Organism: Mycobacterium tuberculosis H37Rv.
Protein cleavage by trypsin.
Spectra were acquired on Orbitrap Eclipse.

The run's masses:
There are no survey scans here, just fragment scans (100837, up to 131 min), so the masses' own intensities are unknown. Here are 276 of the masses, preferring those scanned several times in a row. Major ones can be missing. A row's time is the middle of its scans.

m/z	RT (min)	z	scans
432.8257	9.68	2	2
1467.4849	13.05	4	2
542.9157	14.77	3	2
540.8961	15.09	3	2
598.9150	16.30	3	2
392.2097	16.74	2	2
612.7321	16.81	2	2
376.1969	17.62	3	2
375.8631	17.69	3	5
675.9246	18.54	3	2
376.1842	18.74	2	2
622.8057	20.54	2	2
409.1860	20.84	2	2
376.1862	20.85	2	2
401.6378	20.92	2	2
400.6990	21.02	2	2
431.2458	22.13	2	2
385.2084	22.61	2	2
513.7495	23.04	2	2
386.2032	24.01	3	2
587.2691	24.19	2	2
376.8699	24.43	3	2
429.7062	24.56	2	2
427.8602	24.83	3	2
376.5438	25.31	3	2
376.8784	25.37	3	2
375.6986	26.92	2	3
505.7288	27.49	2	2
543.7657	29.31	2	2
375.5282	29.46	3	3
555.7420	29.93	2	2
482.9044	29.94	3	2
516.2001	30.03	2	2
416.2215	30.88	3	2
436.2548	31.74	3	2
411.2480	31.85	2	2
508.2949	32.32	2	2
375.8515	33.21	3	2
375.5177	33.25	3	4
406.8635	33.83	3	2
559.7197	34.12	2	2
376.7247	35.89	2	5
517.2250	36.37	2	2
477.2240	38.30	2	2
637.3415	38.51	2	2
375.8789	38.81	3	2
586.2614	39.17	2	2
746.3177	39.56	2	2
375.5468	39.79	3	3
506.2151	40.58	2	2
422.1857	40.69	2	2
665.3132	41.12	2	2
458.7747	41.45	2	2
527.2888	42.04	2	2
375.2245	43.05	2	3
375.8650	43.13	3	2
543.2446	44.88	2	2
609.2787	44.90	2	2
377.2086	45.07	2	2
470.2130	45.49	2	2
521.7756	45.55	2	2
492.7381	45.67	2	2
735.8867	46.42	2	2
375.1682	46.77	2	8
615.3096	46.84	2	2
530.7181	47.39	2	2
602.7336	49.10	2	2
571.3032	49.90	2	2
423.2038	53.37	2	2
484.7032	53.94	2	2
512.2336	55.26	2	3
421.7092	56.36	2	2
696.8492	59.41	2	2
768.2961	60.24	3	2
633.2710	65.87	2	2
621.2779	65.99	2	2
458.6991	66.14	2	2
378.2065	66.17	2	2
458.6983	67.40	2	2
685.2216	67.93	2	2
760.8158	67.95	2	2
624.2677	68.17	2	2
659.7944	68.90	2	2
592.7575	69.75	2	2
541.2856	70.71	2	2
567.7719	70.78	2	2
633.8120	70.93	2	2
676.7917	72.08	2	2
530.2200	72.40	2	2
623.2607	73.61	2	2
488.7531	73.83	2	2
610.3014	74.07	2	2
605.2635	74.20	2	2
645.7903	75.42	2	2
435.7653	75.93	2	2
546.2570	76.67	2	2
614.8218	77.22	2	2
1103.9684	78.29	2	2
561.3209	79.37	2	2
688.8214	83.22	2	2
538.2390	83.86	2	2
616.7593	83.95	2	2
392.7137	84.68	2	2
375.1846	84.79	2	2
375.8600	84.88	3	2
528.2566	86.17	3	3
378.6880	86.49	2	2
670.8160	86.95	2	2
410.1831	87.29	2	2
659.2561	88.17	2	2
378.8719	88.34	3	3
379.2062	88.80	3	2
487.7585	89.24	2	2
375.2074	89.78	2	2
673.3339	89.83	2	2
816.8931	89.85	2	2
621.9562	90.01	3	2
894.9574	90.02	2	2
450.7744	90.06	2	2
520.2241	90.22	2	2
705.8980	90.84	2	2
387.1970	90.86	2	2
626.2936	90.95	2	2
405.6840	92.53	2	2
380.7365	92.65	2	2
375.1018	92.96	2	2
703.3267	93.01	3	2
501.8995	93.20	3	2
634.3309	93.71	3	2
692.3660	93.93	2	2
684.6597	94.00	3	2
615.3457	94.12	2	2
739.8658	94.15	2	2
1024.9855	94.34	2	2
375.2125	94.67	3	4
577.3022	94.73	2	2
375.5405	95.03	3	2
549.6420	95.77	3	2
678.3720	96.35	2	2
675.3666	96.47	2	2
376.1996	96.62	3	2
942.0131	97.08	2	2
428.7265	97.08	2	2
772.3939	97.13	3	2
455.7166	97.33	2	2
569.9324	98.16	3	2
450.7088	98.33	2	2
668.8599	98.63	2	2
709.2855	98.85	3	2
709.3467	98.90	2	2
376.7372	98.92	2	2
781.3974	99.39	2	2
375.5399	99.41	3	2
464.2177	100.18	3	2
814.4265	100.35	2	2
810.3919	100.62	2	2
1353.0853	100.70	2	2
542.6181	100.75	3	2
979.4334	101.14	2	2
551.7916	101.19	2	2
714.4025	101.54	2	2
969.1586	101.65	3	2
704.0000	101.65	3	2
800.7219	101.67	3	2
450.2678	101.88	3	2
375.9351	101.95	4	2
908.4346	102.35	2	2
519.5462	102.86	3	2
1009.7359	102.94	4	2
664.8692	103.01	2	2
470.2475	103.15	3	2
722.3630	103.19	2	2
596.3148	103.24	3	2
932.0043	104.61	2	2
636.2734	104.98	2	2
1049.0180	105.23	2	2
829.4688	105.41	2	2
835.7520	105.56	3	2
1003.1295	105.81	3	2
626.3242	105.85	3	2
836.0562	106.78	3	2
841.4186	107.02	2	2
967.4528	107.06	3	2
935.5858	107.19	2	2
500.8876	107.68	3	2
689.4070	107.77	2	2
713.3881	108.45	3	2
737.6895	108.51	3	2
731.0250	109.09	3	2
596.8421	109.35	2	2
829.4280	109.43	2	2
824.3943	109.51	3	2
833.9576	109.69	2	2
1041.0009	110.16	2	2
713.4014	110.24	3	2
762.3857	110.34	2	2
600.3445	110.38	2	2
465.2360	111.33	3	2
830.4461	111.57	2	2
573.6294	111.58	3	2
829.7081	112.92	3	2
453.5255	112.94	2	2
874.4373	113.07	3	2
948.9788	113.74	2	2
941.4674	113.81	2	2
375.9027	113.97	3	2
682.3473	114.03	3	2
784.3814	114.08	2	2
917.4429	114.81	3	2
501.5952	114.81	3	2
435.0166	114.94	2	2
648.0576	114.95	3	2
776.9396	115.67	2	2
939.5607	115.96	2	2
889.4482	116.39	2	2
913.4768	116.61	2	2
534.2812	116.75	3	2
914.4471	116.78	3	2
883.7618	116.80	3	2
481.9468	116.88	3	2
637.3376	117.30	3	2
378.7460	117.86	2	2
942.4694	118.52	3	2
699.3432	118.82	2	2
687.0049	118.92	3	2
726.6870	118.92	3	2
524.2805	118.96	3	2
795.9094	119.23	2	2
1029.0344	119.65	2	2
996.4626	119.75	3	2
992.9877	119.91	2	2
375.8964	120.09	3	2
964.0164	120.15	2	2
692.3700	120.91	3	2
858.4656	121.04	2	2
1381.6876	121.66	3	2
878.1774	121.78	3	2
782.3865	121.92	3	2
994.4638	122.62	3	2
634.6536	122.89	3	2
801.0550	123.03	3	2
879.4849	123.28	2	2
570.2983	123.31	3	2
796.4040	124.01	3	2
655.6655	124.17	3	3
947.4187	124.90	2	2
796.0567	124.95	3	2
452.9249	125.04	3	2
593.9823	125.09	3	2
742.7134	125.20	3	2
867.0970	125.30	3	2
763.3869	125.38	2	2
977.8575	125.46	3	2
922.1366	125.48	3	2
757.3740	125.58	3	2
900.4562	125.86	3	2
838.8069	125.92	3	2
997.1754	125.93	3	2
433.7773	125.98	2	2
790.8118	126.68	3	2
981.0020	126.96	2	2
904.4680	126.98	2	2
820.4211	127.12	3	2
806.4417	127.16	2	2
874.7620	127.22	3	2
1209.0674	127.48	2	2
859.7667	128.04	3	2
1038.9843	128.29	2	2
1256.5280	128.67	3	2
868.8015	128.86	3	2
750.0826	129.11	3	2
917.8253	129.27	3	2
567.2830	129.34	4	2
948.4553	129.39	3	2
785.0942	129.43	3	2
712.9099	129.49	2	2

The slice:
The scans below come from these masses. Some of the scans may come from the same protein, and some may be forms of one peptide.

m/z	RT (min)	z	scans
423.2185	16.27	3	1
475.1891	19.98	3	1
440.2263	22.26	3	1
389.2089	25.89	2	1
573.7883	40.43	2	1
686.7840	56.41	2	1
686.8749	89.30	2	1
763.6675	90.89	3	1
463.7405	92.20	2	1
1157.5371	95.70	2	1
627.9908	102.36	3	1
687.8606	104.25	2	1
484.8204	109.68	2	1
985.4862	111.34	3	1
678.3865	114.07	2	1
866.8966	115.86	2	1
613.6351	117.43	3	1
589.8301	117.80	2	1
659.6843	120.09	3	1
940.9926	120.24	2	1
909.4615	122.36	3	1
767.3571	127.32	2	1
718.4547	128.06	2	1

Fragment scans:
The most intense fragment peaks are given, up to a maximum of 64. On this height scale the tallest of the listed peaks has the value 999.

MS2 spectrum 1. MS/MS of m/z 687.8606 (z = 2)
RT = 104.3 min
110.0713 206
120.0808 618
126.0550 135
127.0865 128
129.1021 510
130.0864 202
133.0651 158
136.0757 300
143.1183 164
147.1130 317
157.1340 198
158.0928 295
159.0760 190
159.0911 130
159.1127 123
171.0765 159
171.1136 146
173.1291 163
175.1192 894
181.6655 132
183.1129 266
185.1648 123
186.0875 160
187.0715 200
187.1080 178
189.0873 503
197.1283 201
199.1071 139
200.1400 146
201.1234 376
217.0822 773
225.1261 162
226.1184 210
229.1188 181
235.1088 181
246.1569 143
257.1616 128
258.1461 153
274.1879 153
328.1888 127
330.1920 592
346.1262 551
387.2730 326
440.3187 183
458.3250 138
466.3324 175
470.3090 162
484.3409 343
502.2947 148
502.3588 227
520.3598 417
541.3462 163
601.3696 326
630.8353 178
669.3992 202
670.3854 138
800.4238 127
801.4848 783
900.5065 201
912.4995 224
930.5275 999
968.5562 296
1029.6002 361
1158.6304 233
Identified fragments: 175.1192 = y1+ | 274.1879 = y2+ | 387.2730 = y3+ | 502.2947 = y4+ | 601.3696 = y5+ | 801.4848 = y7+ | 930.5275 = y8+ | 1029.6002 = y9+ | 1158.6304 = y10+ | 217.0822 = b2+ | 346.1262 = b3+ | 158.0928 = y1-NH3+ | 257.1616 = y2-NH3+ | 189.0873 = a2+ | 328.1888 = internal-IVD
Call: SEEVESIVDIVR
Assignment confidence: very strong, 99%
Lower-ranked matches: -

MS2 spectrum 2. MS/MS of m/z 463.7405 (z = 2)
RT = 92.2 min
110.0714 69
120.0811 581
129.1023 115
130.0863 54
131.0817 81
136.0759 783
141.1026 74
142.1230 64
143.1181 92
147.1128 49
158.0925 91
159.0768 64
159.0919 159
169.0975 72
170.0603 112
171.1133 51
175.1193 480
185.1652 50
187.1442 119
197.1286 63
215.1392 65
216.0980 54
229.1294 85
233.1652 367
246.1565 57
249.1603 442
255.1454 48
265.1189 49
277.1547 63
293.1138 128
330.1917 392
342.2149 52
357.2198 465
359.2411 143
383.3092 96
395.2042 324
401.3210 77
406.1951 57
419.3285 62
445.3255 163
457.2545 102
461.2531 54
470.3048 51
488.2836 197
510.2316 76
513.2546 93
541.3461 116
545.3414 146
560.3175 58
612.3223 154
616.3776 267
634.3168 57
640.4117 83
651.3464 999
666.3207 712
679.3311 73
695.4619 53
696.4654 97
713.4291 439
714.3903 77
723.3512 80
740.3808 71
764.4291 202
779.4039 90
Identified fragments: 175.1193 = y1+ | 395.2042 = y3+ | 510.2316 = y4+ | 666.3207 = y6+ | 779.4039 = y7+ | 158.0925 = y1-NH3+ | 233.1652 = a2+ | 120.0811 = immonium F | 136.0759 = immonium Y
Call: FIGVDGYR
Assignment confidence: very strong, 99%
Lower-ranked matches: -
Apparently also in the isolation window: YLYEIAR, charge 2, m/z 464.25; its peaks: 246.1565 = y2+ | 277.1547 = b2+ | 359.2411 = y3+ | 488.2836 = y4+ | 651.3464 = y5+ | 764.4291 = y6+

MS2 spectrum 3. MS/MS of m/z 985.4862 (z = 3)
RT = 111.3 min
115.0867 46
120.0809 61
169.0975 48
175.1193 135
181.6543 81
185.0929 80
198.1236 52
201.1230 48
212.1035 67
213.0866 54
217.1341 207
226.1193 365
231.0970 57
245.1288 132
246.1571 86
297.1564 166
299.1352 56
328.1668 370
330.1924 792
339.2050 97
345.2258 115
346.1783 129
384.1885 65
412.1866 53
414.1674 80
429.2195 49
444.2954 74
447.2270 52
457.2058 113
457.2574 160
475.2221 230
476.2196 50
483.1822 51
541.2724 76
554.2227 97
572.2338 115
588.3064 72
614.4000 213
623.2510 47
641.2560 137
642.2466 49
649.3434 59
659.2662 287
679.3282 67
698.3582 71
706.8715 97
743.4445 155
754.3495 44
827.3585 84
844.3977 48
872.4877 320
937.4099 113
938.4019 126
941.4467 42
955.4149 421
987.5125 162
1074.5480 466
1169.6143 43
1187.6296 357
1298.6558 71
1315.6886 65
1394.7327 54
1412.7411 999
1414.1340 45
Identified fragments: 175.1193 = y1+ | 246.1571 = y2+ | 345.2258 = y3+ | 444.2954 = y4+ | 614.4000 = y6+ | 743.4445 = y7+ | 872.4877 = y8+ | 987.5125 = y9+ | 1074.5480 = y10+ | 1187.6296 = y11+ | 1315.6886 = y12+ | 1412.7411 = y13+ | 706.8715 = y13++ | 213.0866 = b2+ | 414.1674 = b4+ | 572.2338 = b6+ | 659.2662 = b7+ | 827.3585 = b9+ | 955.4149 = b10+ | 1169.6143 = y11-H2O+ | 1298.6558 = y12-NH3+ | 649.3434 = y12-H2O++ | 1394.7327 = y13-H2O+ | 698.3582 = y13-NH3++ | 483.1822 = b5-H2O+ | 554.2227 = b6-H2O+ | 641.2560 = b7-H2O+ | 937.4099 = b10-H2O+ | 185.0929 = a2+ | 299.1352 = a3+ | 169.0975 = internal-PA | 198.1236 = internal-QP-CO | 201.1230 = internal-LS | 212.1035 = internal-PN | 217.1341 = internal-PF-CO | 226.1193 = internal-QP | 231.0970 = internal-TE | 245.1288 = internal-PF | 297.1564 = internal-PAQ | 328.1668 = internal-PFT-H2O | 339.2050 = internal-IPQ | 346.1783 = internal-PFT | 384.1885 = internal-SPAQ | 457.2058 = internal-PNSSA | 475.2221 = internal-PFTE | 588.3064 = internal-PFTEI | 120.0809 = immonium F
Call: DPNSSASPAQPFTEIPQLSDEEGLVVAR
Assignment confidence: very strong, 99%
Lower-ranked matches: -

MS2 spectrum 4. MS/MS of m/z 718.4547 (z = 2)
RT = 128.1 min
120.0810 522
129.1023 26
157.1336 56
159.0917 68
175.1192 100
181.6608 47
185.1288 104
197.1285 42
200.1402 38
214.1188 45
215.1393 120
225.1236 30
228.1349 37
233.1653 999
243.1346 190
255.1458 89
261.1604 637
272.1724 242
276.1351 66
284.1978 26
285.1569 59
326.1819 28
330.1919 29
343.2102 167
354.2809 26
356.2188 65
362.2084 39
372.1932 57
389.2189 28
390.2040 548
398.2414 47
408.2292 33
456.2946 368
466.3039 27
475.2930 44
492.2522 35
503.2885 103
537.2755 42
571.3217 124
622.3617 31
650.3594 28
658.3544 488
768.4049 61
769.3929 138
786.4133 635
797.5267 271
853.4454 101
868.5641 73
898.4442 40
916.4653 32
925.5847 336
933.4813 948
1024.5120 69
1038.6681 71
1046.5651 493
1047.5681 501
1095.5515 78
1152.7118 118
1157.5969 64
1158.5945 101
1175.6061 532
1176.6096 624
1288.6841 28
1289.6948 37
Identified fragments: 175.1192 = y1+ | 797.5267 = y7+ | 868.5641 = y8+ | 925.5847 = y9+ | 1038.6681 = y10+ | 1152.7118 = y11+ | 185.1288 = b2+ | 284.1978 = b3+ | 398.2414 = b4+ | 622.3617 = b7-NH3+ | 157.1336 = a2+
Call: IAVNLGAPVLLTVR
Assignment confidence: strong, 90%
Lower-ranked matches: -
Apparently also in the isolation window: FLELFQSDLAPR, charge 2, m/z 718.38; its peaks: 261.1604 = b2+ | 272.1724 = y2+ | 343.2102 = y3+ | 390.2040 = b3+ | 456.2946 = y4+ | 503.2885 = b4+ | 571.3217 = y5+ | 650.3594 = b5+ | 658.3544 = y6+ | 786.4133 = y7+ | 933.4813 = y8+ | 1046.5651 = y9+ | 1175.6061 = y10+ | 1288.6841 = y11+

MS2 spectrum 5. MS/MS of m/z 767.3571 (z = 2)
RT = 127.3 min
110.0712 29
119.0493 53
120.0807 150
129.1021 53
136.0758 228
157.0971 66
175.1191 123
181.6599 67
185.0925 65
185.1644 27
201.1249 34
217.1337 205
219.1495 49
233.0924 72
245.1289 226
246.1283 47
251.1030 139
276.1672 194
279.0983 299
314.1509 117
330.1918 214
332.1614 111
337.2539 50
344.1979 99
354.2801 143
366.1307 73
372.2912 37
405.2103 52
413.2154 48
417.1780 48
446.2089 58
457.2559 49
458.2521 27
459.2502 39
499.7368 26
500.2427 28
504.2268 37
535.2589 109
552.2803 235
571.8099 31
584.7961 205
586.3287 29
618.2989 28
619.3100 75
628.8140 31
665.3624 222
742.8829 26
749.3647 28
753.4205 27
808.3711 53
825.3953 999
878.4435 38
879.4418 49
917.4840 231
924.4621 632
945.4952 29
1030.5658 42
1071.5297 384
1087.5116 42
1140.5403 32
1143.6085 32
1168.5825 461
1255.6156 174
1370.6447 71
Identified fragments: 175.1191 = y1+ | 276.1672 = y2+ | 405.2103 = y3+ | 552.2803 = y4+ | 665.3624 = y5+ | 825.3953 = y6+ | 924.4621 = y7+ | 1071.5297 = y8+ | 1168.5825 = y9+ | 584.7961 = y9++ | 1255.6156 = y10+ | 1370.6447 = y11+ | 279.0983 = b2+ | 366.1307 = b3+ | 808.3711 = y6-NH3+ | 619.3100 = y10-H2O++ | 251.1030 = a2+ | 157.0971 = internal-SP-CO | 185.0925 = internal-SP | 217.1337 = internal-PF-CO | 245.1289 = internal-PF | 314.1509 = internal-SPF-H2O | 332.1614 = internal-SPF | 344.1979 = internal-PFV | 504.2268 = internal-PFVC[Carbamidomethyl] | 120.0807 = immonium F | 136.0758 = immonium Y
Call: YDSPFVC[Carbamidomethyl]IFETR
Assignment confidence: very strong, 99%
Lower-ranked matches: -

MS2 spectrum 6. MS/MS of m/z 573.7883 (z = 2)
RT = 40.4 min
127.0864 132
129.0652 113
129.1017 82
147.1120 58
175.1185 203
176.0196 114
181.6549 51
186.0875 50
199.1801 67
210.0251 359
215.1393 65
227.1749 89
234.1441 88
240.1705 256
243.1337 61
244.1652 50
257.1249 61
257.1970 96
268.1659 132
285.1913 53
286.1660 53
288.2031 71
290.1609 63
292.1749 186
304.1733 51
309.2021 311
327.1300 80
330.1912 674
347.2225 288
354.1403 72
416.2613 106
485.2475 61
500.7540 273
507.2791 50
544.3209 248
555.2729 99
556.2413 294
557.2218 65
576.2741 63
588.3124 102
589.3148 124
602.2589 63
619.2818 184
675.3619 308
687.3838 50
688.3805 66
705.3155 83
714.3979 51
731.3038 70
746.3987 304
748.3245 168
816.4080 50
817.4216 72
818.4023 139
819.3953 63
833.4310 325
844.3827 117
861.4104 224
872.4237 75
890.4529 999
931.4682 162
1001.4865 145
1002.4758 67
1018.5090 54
Identified fragments: 175.1185 = y1+ | 288.2031 = y2+ | 416.2613 = y3+ | 544.3209 = y4+ | 675.3619 = y5+ | 746.3987 = y6+ | 833.4310 = y7+ | 890.4529 = y8+ | 1018.5090 = y9+ | 129.0652 = b2+ | 257.1249 = b3+ | 816.4080 = y7-NH3+ | 1001.4865 = y9-NH3+ | 500.7540 = y9-H2O++
Call: GAQGSAMQQLR
Assignment confidence: very strong, 99%
Lower-ranked matches: -

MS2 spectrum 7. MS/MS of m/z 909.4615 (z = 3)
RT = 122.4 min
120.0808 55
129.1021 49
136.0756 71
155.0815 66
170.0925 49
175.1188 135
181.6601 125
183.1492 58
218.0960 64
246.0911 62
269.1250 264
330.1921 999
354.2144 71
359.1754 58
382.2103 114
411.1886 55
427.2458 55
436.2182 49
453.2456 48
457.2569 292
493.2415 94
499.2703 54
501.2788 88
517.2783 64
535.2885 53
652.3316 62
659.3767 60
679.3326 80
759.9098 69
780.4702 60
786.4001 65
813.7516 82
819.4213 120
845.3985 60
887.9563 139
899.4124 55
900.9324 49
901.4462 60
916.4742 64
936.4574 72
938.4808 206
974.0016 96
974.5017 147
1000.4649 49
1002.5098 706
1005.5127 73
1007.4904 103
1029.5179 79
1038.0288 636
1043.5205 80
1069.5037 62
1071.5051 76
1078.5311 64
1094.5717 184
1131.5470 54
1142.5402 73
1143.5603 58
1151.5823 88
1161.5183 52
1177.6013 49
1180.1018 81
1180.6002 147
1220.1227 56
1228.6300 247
Identified fragments: 175.1188 = y1+ | 1005.5127 = y8+ | 887.9563 = y15++ | 938.4808 = y16++ | 974.0016 = y17++ | 1002.5098 = y18++ | 1038.0288 = y19++ | 1094.5717 = y20++ | 1151.5823 = y21++ | 1180.1018 = y22++ | 1228.6300 = y23++ | 819.4213 = y23+++ | 652.3316 = b6+ | 1029.5179 = y19-NH3++ | 1220.1227 = y23-NH3++ | 901.4462 = b18-NH3++ | 269.1250 = internal-PGN | 382.2103 = internal-PGNL | 453.2456 = internal-PGNLA | 974.5017 = y17++ isotope | 1180.6002 = y22++ isotope
Call: [Acetyl]-VEPGNLAGATGAEWIGRPPHEELQR
Assignment confidence: strong, 90%
Lower-ranked matches: -

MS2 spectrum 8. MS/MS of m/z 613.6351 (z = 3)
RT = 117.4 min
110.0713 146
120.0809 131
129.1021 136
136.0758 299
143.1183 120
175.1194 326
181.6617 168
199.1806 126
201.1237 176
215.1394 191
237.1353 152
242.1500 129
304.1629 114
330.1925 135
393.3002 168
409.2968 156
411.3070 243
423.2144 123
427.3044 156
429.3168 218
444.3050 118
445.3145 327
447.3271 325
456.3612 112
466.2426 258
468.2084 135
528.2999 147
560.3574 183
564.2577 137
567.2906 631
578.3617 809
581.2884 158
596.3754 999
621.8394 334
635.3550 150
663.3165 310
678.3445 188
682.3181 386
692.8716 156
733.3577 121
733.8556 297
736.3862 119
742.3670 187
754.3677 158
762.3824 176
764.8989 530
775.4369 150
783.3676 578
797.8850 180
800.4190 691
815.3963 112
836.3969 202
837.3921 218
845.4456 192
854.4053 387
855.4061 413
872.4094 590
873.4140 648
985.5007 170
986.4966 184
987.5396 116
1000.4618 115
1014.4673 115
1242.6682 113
Identified fragments: 175.1194 = y1+ | 466.2426 = y4+ | 567.2906 = y5+ | 682.3181 = y6+ | 783.3676 = y7+ | 854.4053 = y8+ | 468.2084 = b4+ | 581.2884 = b5+ | 815.3963 = b7+ | 872.4094 = b8+ | 985.5007 = b9+ | 836.3969 = y8-H2O+ | 143.1183 = a2+ | 242.1500 = internal-AGL | 110.0713 = immonium H | 120.0809 = immonium F | 136.0758 = immonium Y | 855.4061 = y8+ isotope | 873.4140 = b8+ isotope | 986.4966 = b9+ isotope
Call: VAHC[Carbamidomethyl]IYAGLATDTGSFR
Assignment confidence: very strong, 99%
Lower-ranked matches: -

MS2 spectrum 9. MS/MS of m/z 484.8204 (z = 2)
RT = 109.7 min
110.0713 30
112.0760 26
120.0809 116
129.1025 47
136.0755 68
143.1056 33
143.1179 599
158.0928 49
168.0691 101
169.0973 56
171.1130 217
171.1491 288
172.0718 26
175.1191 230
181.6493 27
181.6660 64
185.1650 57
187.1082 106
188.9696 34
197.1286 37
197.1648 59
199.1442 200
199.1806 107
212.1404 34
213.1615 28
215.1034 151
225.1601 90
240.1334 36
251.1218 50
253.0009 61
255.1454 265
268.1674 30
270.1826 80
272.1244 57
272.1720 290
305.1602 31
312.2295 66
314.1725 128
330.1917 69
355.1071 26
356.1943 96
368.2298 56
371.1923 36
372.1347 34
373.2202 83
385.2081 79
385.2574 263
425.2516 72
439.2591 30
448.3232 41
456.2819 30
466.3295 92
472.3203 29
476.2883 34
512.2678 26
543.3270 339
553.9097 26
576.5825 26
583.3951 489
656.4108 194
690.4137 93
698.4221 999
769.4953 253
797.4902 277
Identified fragments: no ion series assigned
Call: not identified
Several fragments fit a peptide of similar m/z: GLVDVVIPR, charge 2, m/z 484.30; its peaks: 171.1130 = b2+ | 175.1191 = y1+ | 270.1826 = b3+ | 272.1720 = y2+ | 385.2081 = b4+ | 385.2574 = y3+ | 583.3951 = y5+ | 698.4221 = y6+ | 797.4902 = y7+

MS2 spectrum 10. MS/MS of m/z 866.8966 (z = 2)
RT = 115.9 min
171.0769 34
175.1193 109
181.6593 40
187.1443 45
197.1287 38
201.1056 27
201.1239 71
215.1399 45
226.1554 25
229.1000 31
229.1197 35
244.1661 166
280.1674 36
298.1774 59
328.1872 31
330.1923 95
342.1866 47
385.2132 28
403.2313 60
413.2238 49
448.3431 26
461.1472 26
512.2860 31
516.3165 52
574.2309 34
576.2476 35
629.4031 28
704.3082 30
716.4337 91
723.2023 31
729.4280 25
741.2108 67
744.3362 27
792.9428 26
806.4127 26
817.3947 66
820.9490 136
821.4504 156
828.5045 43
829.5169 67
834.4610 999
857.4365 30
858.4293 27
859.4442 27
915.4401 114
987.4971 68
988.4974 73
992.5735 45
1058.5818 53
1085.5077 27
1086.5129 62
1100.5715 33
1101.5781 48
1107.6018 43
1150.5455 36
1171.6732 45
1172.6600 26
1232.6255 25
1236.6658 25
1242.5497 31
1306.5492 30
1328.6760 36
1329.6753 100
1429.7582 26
Identified fragments: 175.1193 = y1+ | 915.4401 = y7+ | 1306.5492 = y10+ | 229.1197 = b2+ | 328.1872 = b3+ | 1242.5497 = y10-CH4SO+ | 744.3362 = y12-NH3++ | 201.1239 = a2+
Call: DLVVDM[Oxidation]EPFFDAYR
Assignment confidence: strong, 90%
Lower-ranked matches: -
Apparently also in the isolation window: LTTSPMLAVLQC[Carbamidomethyl]GDPK, charge 2, m/z 865.95; its peaks: 215.1399 = b2+ | 244.1661 = y2+ | 576.2476 = y5+ | 704.3082 = y6+ | 817.3947 = y7+ | 987.4971 = y9+ | 1328.6760 = y12+

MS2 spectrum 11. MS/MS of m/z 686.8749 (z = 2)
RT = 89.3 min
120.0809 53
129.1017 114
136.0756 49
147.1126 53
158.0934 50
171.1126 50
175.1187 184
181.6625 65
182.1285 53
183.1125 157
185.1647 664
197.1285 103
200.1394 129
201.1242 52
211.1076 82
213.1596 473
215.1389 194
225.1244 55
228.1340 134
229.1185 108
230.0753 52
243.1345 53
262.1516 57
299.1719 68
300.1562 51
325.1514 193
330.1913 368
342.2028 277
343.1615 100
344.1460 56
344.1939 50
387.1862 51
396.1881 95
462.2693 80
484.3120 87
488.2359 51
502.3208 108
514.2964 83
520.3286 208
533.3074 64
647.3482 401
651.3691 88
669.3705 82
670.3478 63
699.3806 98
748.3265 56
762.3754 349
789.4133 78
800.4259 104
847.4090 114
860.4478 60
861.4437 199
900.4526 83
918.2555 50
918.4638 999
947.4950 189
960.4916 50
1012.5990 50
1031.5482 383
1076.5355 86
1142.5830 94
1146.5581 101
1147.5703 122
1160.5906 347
Identified fragments: 175.1187 = y1+ | 262.1516 = y2+ | 462.2693 = y4+ | 533.3074 = y5+ | 647.3482 = y6+ | 762.3754 = y7+ | 861.4437 = y8+ | 918.4638 = y9+ | 1031.5482 = y10+ | 1160.5906 = y11+ | 213.1596 = b2+ | 342.2028 = b3+ | 158.0934 = y1-NH3+ | 344.1939 = y3-NH3+ | 900.4526 = y9-H2O+ | 1142.5830 = y11-H2O+ | 185.1647 = a2+ | 171.1126 = internal-IG | 183.1125 = internal-TV-H2O | 201.1242 = internal-TV | 211.1076 = internal-VE-H2O | 215.1389 = internal-EI-CO | 225.1244 = internal-EI-H2O | 229.1185 = internal-VE | 230.0753 = internal-DN | 243.1345 = internal-EI | 300.1562 = internal-EIG
Call: LVEIGVDNATVSR
Assignment confidence: very strong, 99%
Lower-ranked matches: -

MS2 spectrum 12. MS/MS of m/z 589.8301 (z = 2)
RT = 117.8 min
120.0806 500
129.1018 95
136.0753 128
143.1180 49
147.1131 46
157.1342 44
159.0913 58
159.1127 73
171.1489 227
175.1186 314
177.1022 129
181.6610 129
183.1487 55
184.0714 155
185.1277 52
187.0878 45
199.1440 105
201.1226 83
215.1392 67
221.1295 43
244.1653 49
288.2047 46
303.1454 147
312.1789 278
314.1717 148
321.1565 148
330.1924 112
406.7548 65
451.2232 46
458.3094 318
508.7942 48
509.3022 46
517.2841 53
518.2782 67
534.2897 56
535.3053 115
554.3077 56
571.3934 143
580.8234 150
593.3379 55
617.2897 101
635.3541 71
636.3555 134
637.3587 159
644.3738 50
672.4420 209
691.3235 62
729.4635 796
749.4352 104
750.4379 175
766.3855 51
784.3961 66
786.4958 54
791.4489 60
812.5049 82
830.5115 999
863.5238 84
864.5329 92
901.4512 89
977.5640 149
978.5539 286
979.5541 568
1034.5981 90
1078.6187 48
Identified fragments: 175.1186 = y1+ | 288.2047 = y2+ | 458.3094 = y4+ | 571.3934 = y5+ | 672.4420 = y6+ | 729.4635 = y7+ | 830.5115 = y8+ | 1034.5981 = y10+ | 812.5049 = y8-H2O+ | 406.7548 = y8-H2O++ | 508.7942 = y10-H2O++ | 184.0714 = b3-H2O+ | 580.8234 = precursor-H2O++ | 215.1392 = internal-TL | 120.0806 = immonium F
Call: GSGFTGTLGLLR
Assignment confidence: very strong, 99%
Lower-ranked matches: -

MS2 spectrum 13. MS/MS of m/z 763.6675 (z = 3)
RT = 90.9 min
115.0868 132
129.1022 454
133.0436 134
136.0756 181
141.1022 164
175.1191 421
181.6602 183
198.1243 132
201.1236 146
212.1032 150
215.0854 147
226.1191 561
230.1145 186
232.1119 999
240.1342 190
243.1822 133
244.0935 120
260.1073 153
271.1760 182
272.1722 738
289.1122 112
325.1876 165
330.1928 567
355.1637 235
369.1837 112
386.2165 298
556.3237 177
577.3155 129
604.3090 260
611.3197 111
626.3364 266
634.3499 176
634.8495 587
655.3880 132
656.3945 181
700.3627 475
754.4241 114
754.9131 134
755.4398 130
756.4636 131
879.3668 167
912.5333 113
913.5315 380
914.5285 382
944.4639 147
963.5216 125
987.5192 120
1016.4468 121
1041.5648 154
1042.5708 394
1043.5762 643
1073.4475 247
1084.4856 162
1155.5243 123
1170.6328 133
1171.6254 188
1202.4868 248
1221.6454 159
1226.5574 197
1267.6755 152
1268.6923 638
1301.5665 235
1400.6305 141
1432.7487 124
Identified fragments: 175.1191 = y1+ | 604.3090 = y6+ | 879.3668 = y8+ | 1073.4475 = y10+ | 1202.4868 = y11+ | 1301.5665 = y12+ | 1400.6305 = y13+ | 260.1073 = b2+ | 133.0436 = a1+ | 232.1119 = a2+
Call: C[Carbamidomethyl]VNEGETVVVEGHC[Carbamidomethyl]DGVSADR
Assignment confidence: strong, 90%
Lower-ranked matches: -

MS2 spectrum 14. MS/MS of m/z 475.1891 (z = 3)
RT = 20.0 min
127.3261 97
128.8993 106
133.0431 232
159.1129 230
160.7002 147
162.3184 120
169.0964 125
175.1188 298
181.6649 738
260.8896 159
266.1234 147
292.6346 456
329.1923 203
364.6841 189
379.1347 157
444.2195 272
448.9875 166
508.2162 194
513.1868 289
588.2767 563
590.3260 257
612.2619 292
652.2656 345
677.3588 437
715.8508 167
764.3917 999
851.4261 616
Identified fragments: 175.1188 = y1+ | 508.2162 = y4+ | 652.2656 = y6+ | 513.1868 = b5+ | 612.2619 = b6+ | 329.1923 = y3-CH4SO+ | 444.2195 = y4-CH4SO+ | 588.2767 = y6-CH4SO+ | 133.0431 = immonium C(cam)
Call: SC[Carbamidomethyl]AHGVC[Carbamidomethyl]GSDAM[Oxidation]R
Assignment confidence: strong, 90%
Lower-ranked matches: -

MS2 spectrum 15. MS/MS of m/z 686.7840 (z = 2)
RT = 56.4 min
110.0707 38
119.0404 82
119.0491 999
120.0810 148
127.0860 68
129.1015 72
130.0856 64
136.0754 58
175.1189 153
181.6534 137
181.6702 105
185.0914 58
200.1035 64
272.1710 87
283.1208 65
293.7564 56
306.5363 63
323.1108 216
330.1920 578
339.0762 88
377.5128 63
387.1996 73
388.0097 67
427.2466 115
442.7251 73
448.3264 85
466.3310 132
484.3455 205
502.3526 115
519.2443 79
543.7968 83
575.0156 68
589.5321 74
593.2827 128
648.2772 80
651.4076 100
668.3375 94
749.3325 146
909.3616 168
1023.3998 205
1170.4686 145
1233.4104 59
Identified fragments: 175.1189 = y1+ | 272.1710 = y2+ | 519.2443 = y4+ | 648.2772 = y5+ | 749.3325 = y6+ | 909.3616 = y7+ | 1023.3998 = y8+ | 1170.4686 = y9+ | 185.0914 = b2-H2O+ | 120.0810 = immonium F
Call: TTFNC[Carbamidomethyl]TESC[Carbamidomethyl]PR
Assignment confidence: very strong, 99%
Lower-ranked matches: -

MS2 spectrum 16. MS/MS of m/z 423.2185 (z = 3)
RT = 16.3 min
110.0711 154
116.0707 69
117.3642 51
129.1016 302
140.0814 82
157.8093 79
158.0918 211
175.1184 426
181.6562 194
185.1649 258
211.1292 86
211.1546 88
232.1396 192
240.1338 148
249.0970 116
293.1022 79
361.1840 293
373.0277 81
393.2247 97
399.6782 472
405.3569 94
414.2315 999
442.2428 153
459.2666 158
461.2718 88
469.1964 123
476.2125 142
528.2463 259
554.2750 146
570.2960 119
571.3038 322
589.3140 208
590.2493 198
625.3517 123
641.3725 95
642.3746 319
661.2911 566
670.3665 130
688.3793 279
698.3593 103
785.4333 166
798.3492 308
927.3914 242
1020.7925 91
Identified fragments: 175.1184 = y1+ | 232.1396 = y2+ | 361.1840 = y3+ | 476.2125 = y4+ | 590.2493 = y5+ | 661.2911 = y6+ | 798.3492 = y7+ | 399.6782 = y7++ | 927.3914 = y8+ | 528.2463 = y9++ | 158.0918 = y1-NH3+ | 185.1649 = a2+ | 110.0711 = immonium H
Call: VIKEHANDEGR
Assignment confidence: very strong, 99%
Lower-ranked matches: -

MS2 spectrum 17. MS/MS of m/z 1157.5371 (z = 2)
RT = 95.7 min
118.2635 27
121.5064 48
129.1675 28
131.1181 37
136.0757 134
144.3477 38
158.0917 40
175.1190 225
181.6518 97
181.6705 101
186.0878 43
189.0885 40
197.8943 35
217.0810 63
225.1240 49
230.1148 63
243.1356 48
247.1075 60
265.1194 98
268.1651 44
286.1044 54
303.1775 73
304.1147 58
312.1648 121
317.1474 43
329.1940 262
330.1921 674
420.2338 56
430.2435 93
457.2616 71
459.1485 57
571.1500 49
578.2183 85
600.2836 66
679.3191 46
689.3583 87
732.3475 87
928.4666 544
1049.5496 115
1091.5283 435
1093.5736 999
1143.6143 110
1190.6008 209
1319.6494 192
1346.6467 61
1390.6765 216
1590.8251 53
Identified fragments: 175.1190 = y1+ | 329.1940 = y3+ | 430.2435 = y4+ | 732.3475 = y7+ | 928.4666 = y9+ | 1091.5283 = y10+ | 1190.6008 = y11+ | 1319.6494 = y12+ | 1390.6765 = y13+ | 1590.8251 = y15+ | 158.0917 = y1-NH3+ | 312.1648 = y3-NH3+ | 578.2183 = b5-H2O+ | 265.1194 = a2+ | 189.0885 = internal-DT-CO | 217.0810 = internal-DT | 230.1148 = internal-TQ | 268.1651 = internal-PVA | 286.1044 = internal-SDT-H2O | 304.1147 = internal-SDT | 317.1474 = internal-TQS | 600.2836 = internal-PVAC[Carbamidomethyl]AT | 136.0757 = immonium Y
Call: EYSDTQSLAEVYPVAC[Carbamidomethyl]ATPGR
Assignment confidence: very strong, 99%
Lower-ranked matches: -

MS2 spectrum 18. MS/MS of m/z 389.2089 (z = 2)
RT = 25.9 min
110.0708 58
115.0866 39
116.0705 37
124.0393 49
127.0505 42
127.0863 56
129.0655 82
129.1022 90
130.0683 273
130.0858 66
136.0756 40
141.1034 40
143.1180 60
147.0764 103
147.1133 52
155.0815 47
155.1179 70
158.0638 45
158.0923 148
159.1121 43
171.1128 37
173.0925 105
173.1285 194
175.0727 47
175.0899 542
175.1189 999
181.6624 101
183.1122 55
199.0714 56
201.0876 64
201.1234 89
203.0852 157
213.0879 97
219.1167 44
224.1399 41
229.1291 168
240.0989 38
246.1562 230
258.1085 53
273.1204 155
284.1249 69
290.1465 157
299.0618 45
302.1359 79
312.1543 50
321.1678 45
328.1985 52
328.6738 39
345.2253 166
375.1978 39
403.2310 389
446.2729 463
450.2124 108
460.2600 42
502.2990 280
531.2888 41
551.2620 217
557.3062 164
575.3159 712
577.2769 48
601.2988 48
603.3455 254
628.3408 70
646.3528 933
Identified fragments: 175.1189 = y1+ | 290.1465 = y2+ | 403.2310 = y3+ | 502.2990 = y4+ | 603.3455 = y5+ | 175.0727 = b2+ | 158.0923 = y1-NH3+ | 273.1204 = y2-NH3+ | 258.1085 = b3-H2O+ | 147.0764 = a2+
Call: SSTVIDR
Assignment confidence: strong, 85%
Lower-ranked matches: -

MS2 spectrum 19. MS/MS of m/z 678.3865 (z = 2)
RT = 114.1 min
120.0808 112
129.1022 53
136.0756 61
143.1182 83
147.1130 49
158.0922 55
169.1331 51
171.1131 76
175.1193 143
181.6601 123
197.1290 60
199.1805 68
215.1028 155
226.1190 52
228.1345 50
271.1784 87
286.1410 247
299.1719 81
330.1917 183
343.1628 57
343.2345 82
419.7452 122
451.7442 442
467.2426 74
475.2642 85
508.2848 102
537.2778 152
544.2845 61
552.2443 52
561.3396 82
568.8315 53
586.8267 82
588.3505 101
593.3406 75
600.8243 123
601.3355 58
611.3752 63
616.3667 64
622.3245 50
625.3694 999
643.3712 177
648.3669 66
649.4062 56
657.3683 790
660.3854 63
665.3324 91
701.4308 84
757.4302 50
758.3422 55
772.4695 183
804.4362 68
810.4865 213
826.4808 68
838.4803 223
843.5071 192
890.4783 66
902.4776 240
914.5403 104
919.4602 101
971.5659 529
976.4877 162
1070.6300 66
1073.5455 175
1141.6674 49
Identified fragments: 175.1193 = y1+ | 475.2642 = y5+ | 588.3505 = y6+ | 701.4308 = y7+ | 772.4695 = y8+ | 843.5071 = y9+ | 914.5403 = y10+ | 971.5659 = y11+ | 1070.6300 = y12+ | 1141.6674 = y13+ | 215.1028 = b2+ | 286.1410 = b3+ | 158.0922 = y1-NH3+ | 826.4808 = y9-NH3+ | 228.1345 = internal-AVG | 299.1719 = internal-AVGA | 343.1628 = internal-DAVG
Call: VDAVGAAALLSAAAR
Assignment confidence: very strong, 99%
Lower-ranked matches: -

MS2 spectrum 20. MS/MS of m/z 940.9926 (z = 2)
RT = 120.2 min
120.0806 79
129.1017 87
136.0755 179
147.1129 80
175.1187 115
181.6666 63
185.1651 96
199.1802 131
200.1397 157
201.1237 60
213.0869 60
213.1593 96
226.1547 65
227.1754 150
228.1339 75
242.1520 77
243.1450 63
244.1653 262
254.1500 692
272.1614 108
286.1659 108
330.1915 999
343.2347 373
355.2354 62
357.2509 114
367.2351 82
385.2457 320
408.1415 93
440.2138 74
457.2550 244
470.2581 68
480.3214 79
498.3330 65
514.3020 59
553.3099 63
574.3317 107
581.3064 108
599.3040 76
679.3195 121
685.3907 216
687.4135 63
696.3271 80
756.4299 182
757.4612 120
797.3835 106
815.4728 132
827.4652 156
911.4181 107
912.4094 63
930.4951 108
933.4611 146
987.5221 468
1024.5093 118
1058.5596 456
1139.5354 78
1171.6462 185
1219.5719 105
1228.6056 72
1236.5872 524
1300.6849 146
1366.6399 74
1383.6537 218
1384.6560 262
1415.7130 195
Identified fragments: 147.1129 = y1+ | 696.3271 = y6+ | 797.3835 = y7+ | 911.4181 = y8+ | 1024.5093 = y9+ | 1139.5354 = y10+ | 1236.5872 = y11+ | 1383.6537 = y12+ | 272.1614 = b3+ | 385.2457 = b4+ | 498.3330 = b5+ | 129.1017 = y1-H2O+ | 1219.5719 = y11-NH3+ | 1366.6399 = y12-NH3+ | 254.1500 = b3-H2O+ | 367.2351 = b4-H2O+ | 480.3214 = b5-H2O+ | 244.1653 = a3+ | 357.2509 = a4+ | 440.2138 = internal-PDLN | 120.0806 = immonium F | 136.0755 = immonium Y | 1384.6560 = y12+ isotope
Call: ATVLIFPDLNTGNNTYK
Assignment confidence: very strong, 99%
Lower-ranked matches: -

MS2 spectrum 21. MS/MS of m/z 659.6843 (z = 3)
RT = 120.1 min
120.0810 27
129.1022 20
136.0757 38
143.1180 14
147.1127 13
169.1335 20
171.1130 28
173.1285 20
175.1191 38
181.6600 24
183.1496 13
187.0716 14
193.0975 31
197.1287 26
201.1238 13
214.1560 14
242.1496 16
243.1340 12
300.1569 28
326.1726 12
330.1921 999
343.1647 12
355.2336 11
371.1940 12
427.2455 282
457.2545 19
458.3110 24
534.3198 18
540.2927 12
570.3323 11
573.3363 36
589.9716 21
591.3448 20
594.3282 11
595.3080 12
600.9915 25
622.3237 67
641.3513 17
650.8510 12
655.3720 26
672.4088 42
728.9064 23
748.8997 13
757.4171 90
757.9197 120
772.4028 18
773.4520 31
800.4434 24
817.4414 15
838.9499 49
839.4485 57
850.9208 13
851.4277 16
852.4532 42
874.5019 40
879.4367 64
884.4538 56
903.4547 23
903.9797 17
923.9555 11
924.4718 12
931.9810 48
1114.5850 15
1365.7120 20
Identified fragments: 175.1191 = y1+ | 458.3110 = y4+ | 573.3363 = y5+ | 672.4088 = y6+ | 773.4520 = y7+ | 874.5019 = y8+ | 242.1496 = b2+ | 355.2336 = b3+ | 655.3720 = y6-NH3+ | 594.3282 = b5-H2O+ | 595.3080 = b5-NH3+ | 214.1560 = a2+
Call: QLLEQLTEM[Oxidation]TTVDAVIR via the M+1 peak
Assignment confidence: strong, 90%
Lower-ranked matches: -

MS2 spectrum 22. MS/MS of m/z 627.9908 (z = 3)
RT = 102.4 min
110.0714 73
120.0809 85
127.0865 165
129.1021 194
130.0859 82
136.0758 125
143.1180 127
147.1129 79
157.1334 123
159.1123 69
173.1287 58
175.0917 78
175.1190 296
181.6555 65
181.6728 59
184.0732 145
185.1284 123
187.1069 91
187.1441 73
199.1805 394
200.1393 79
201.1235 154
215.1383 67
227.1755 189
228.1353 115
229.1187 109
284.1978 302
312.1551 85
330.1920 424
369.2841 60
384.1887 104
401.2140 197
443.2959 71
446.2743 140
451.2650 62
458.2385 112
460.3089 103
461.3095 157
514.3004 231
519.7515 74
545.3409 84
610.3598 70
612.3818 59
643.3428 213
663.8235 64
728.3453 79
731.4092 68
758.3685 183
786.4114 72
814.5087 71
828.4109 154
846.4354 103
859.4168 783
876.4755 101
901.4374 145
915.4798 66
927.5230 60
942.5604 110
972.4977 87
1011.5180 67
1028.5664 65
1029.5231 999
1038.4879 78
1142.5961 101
Identified fragments: 175.1190 = y1+ | 446.2743 = y4+ | 545.3409 = y5+ | 731.4092 = y7+ | 846.4354 = y8+ | 185.1284 = b2+ | 828.4109 = y8-H2O+ | 1029.5231 = y10-NH3+ | 458.2385 = b5-H2O+ | 157.1334 = a2+ | 136.0758 = immonium Y
Call: LAAGYTTTGSIDDAVASLR
Assignment confidence: strong, 90%
Lower-ranked matches: -
Apparently also in the isolation window: LLGITDEIPER, charge 2, m/z 628.35; its peaks: 227.1755 = b2+ | 284.1978 = b3+ | 401.2140 = y3+ | 514.3004 = y4+ | 643.3428 = y5+ | 758.3685 = y6+ | 859.4168 = y7+ | 972.4977 = y8+

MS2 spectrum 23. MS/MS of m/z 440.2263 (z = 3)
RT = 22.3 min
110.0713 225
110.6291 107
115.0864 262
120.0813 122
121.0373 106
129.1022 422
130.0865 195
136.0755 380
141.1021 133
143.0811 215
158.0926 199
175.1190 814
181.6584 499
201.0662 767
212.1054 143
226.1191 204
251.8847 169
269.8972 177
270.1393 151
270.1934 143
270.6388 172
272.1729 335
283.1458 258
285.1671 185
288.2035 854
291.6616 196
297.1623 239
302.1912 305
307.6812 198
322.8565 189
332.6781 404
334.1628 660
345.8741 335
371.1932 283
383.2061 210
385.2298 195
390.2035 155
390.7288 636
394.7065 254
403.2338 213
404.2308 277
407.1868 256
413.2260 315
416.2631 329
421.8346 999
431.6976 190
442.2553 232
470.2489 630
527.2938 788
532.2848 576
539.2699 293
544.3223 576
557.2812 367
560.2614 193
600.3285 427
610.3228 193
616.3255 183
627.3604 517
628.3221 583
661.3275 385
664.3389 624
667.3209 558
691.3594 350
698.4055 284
Against scan 6, this peptide measures about 172.10 Da heavier. The peaks in common include scan 6's y1+, y2+, y3+ and y4+.
Identified fragments: 175.1190 = y1+ | 288.2035 = y2+ | 416.2631 = y3+ | 544.3223 = y4+ | 691.3594 = y5+ | 285.1671 = b3+ | 413.2260 = b4+ | 470.2489 = b5+ | 557.2812 = b6+ | 628.3221 = b7+ | 158.0926 = y1-NH3+ | 270.1934 = y2-H2O+ | 527.2938 = y4-NH3+ | 627.3604 = y5-CH4SO+ | 539.2699 = b6-H2O+ | 270.1393 = b6-H2O++ | 385.2298 = a4+ | 442.2553 = a5+
Call: RGAQGSAM[Oxidation]QQLR
Assignment confidence: very strong, 99%
Lower-ranked matches: -

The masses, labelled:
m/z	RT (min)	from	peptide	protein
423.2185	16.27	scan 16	VIKEHANDEGR	Rv1592c (or a close relative)
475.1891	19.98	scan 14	SC[Carbamidomethyl]AHGVC[Carbamidomethyl]GSDAM[Oxidation]R	sdhB
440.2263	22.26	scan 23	RGAQGSAM[Oxidation]QQLR	Conserved alanine and glycine and valine rich protein (I6XF31)
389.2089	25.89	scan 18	SSTVIDR	Rv1217c
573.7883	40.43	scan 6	GAQGSAMQQLR	Conserved alanine and glycine and valine rich protein (I6XF31)
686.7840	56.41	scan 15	TTFNC[Carbamidomethyl]TESC[Carbamidomethyl]PR	sdhB
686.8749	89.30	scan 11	LVEIGVDNATVSR	nrnA
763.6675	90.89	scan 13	C[Carbamidomethyl]VNEGETVVVEGHC[Carbamidomethyl]DGVSADR	SnoaL-like domain-containing protein (P96818)
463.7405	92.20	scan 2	FIGVDGYR	Conserved alanine and glycine and valine rich protein (I6XF31)
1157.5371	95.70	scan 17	EYSDTQSLAEVYPVAC[Carbamidomethyl]ATPGR	SnoaL-like domain-containing protein (P96818)
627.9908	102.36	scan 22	LAAGYTTTGSIDDAVASLR	nrnA
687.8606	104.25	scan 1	SEEVESIVDIVR	nrnA
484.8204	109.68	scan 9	no label	-
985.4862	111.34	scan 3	DPNSSASPAQPFTEIPQLSDEEGLVVAR	Rv2613c
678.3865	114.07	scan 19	VDAVGAAALLSAAAR	nrnA
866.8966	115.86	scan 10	DLVVDM[Oxidation]EPFFDAYR	sdhB
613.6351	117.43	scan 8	VAHC[Carbamidomethyl]IYAGLATDTGSFR	nrnA
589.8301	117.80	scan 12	GSGFTGTLGLLR	Rv1217c
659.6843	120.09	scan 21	QLLEQLTEM[Oxidation]TTVDAVIR via the M+1 peak	Rv1592c (or a close relative)
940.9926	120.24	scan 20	ATVLIFPDLNTGNNTYK	pta
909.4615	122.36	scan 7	[Acetyl]-VEPGNLAGATGAEWIGRPPHEELQR	Rv1592c (or a close relative)
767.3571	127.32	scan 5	YDSPFVC[Carbamidomethyl]IFETR	SnoaL-like domain-containing protein (P96818)
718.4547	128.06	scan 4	IAVNLGAPVLLTVR	pta

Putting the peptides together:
- Scans 1, 8, 11, 19 and 22: 5 peptides of Bifunctional oligoribonuclease and PAP phosphatase NrnA (nrnA, P71615). These scans cover residues 21-35, 170-186, 199-211, 259-270 and 314-332 of its 336 residues.
- Scans 2, 6 and 23: 3 peptides of Conserved alanine and glycine and valine rich protein (Rv2696c, I6XF31). These scans cover residues 160-167 and 243-254 of its 259 residues.
- Scans 4 and 20: 2 peptides of Phosphate acetyltransferase (pta, P9WHP1). These scans cover residues 124-137 and 624-640 of its 690 residues.
- Scans 5, 13 and 17: 3 peptides of SnoaL-like domain-containing protein (Rv0141c, P96818). These scans cover residues 72-92, 95-106 and 115-135 of its 136 residues.
- Scans 7, 16 and 21: 3 peptides of Probable inactive lipase Rv1592c (Rv1592c, P9WK89). These scans cover residues 2-26 and 272-299 of its 446 residues. Each could also come from a close relative.
- Scans 10, 14 and 15: 3 peptides of succinate dehydrogenase (sdhB, O53371). These scans cover residues 78-90, 130-143 and 234-244 of its 263 residues.
- Scans 12 and 18: 2 peptides of Multidrug efflux system permease protein Rv1217c (Rv1217c, O05318). These scans cover residues 2-8 and 20-31 of its 548 residues.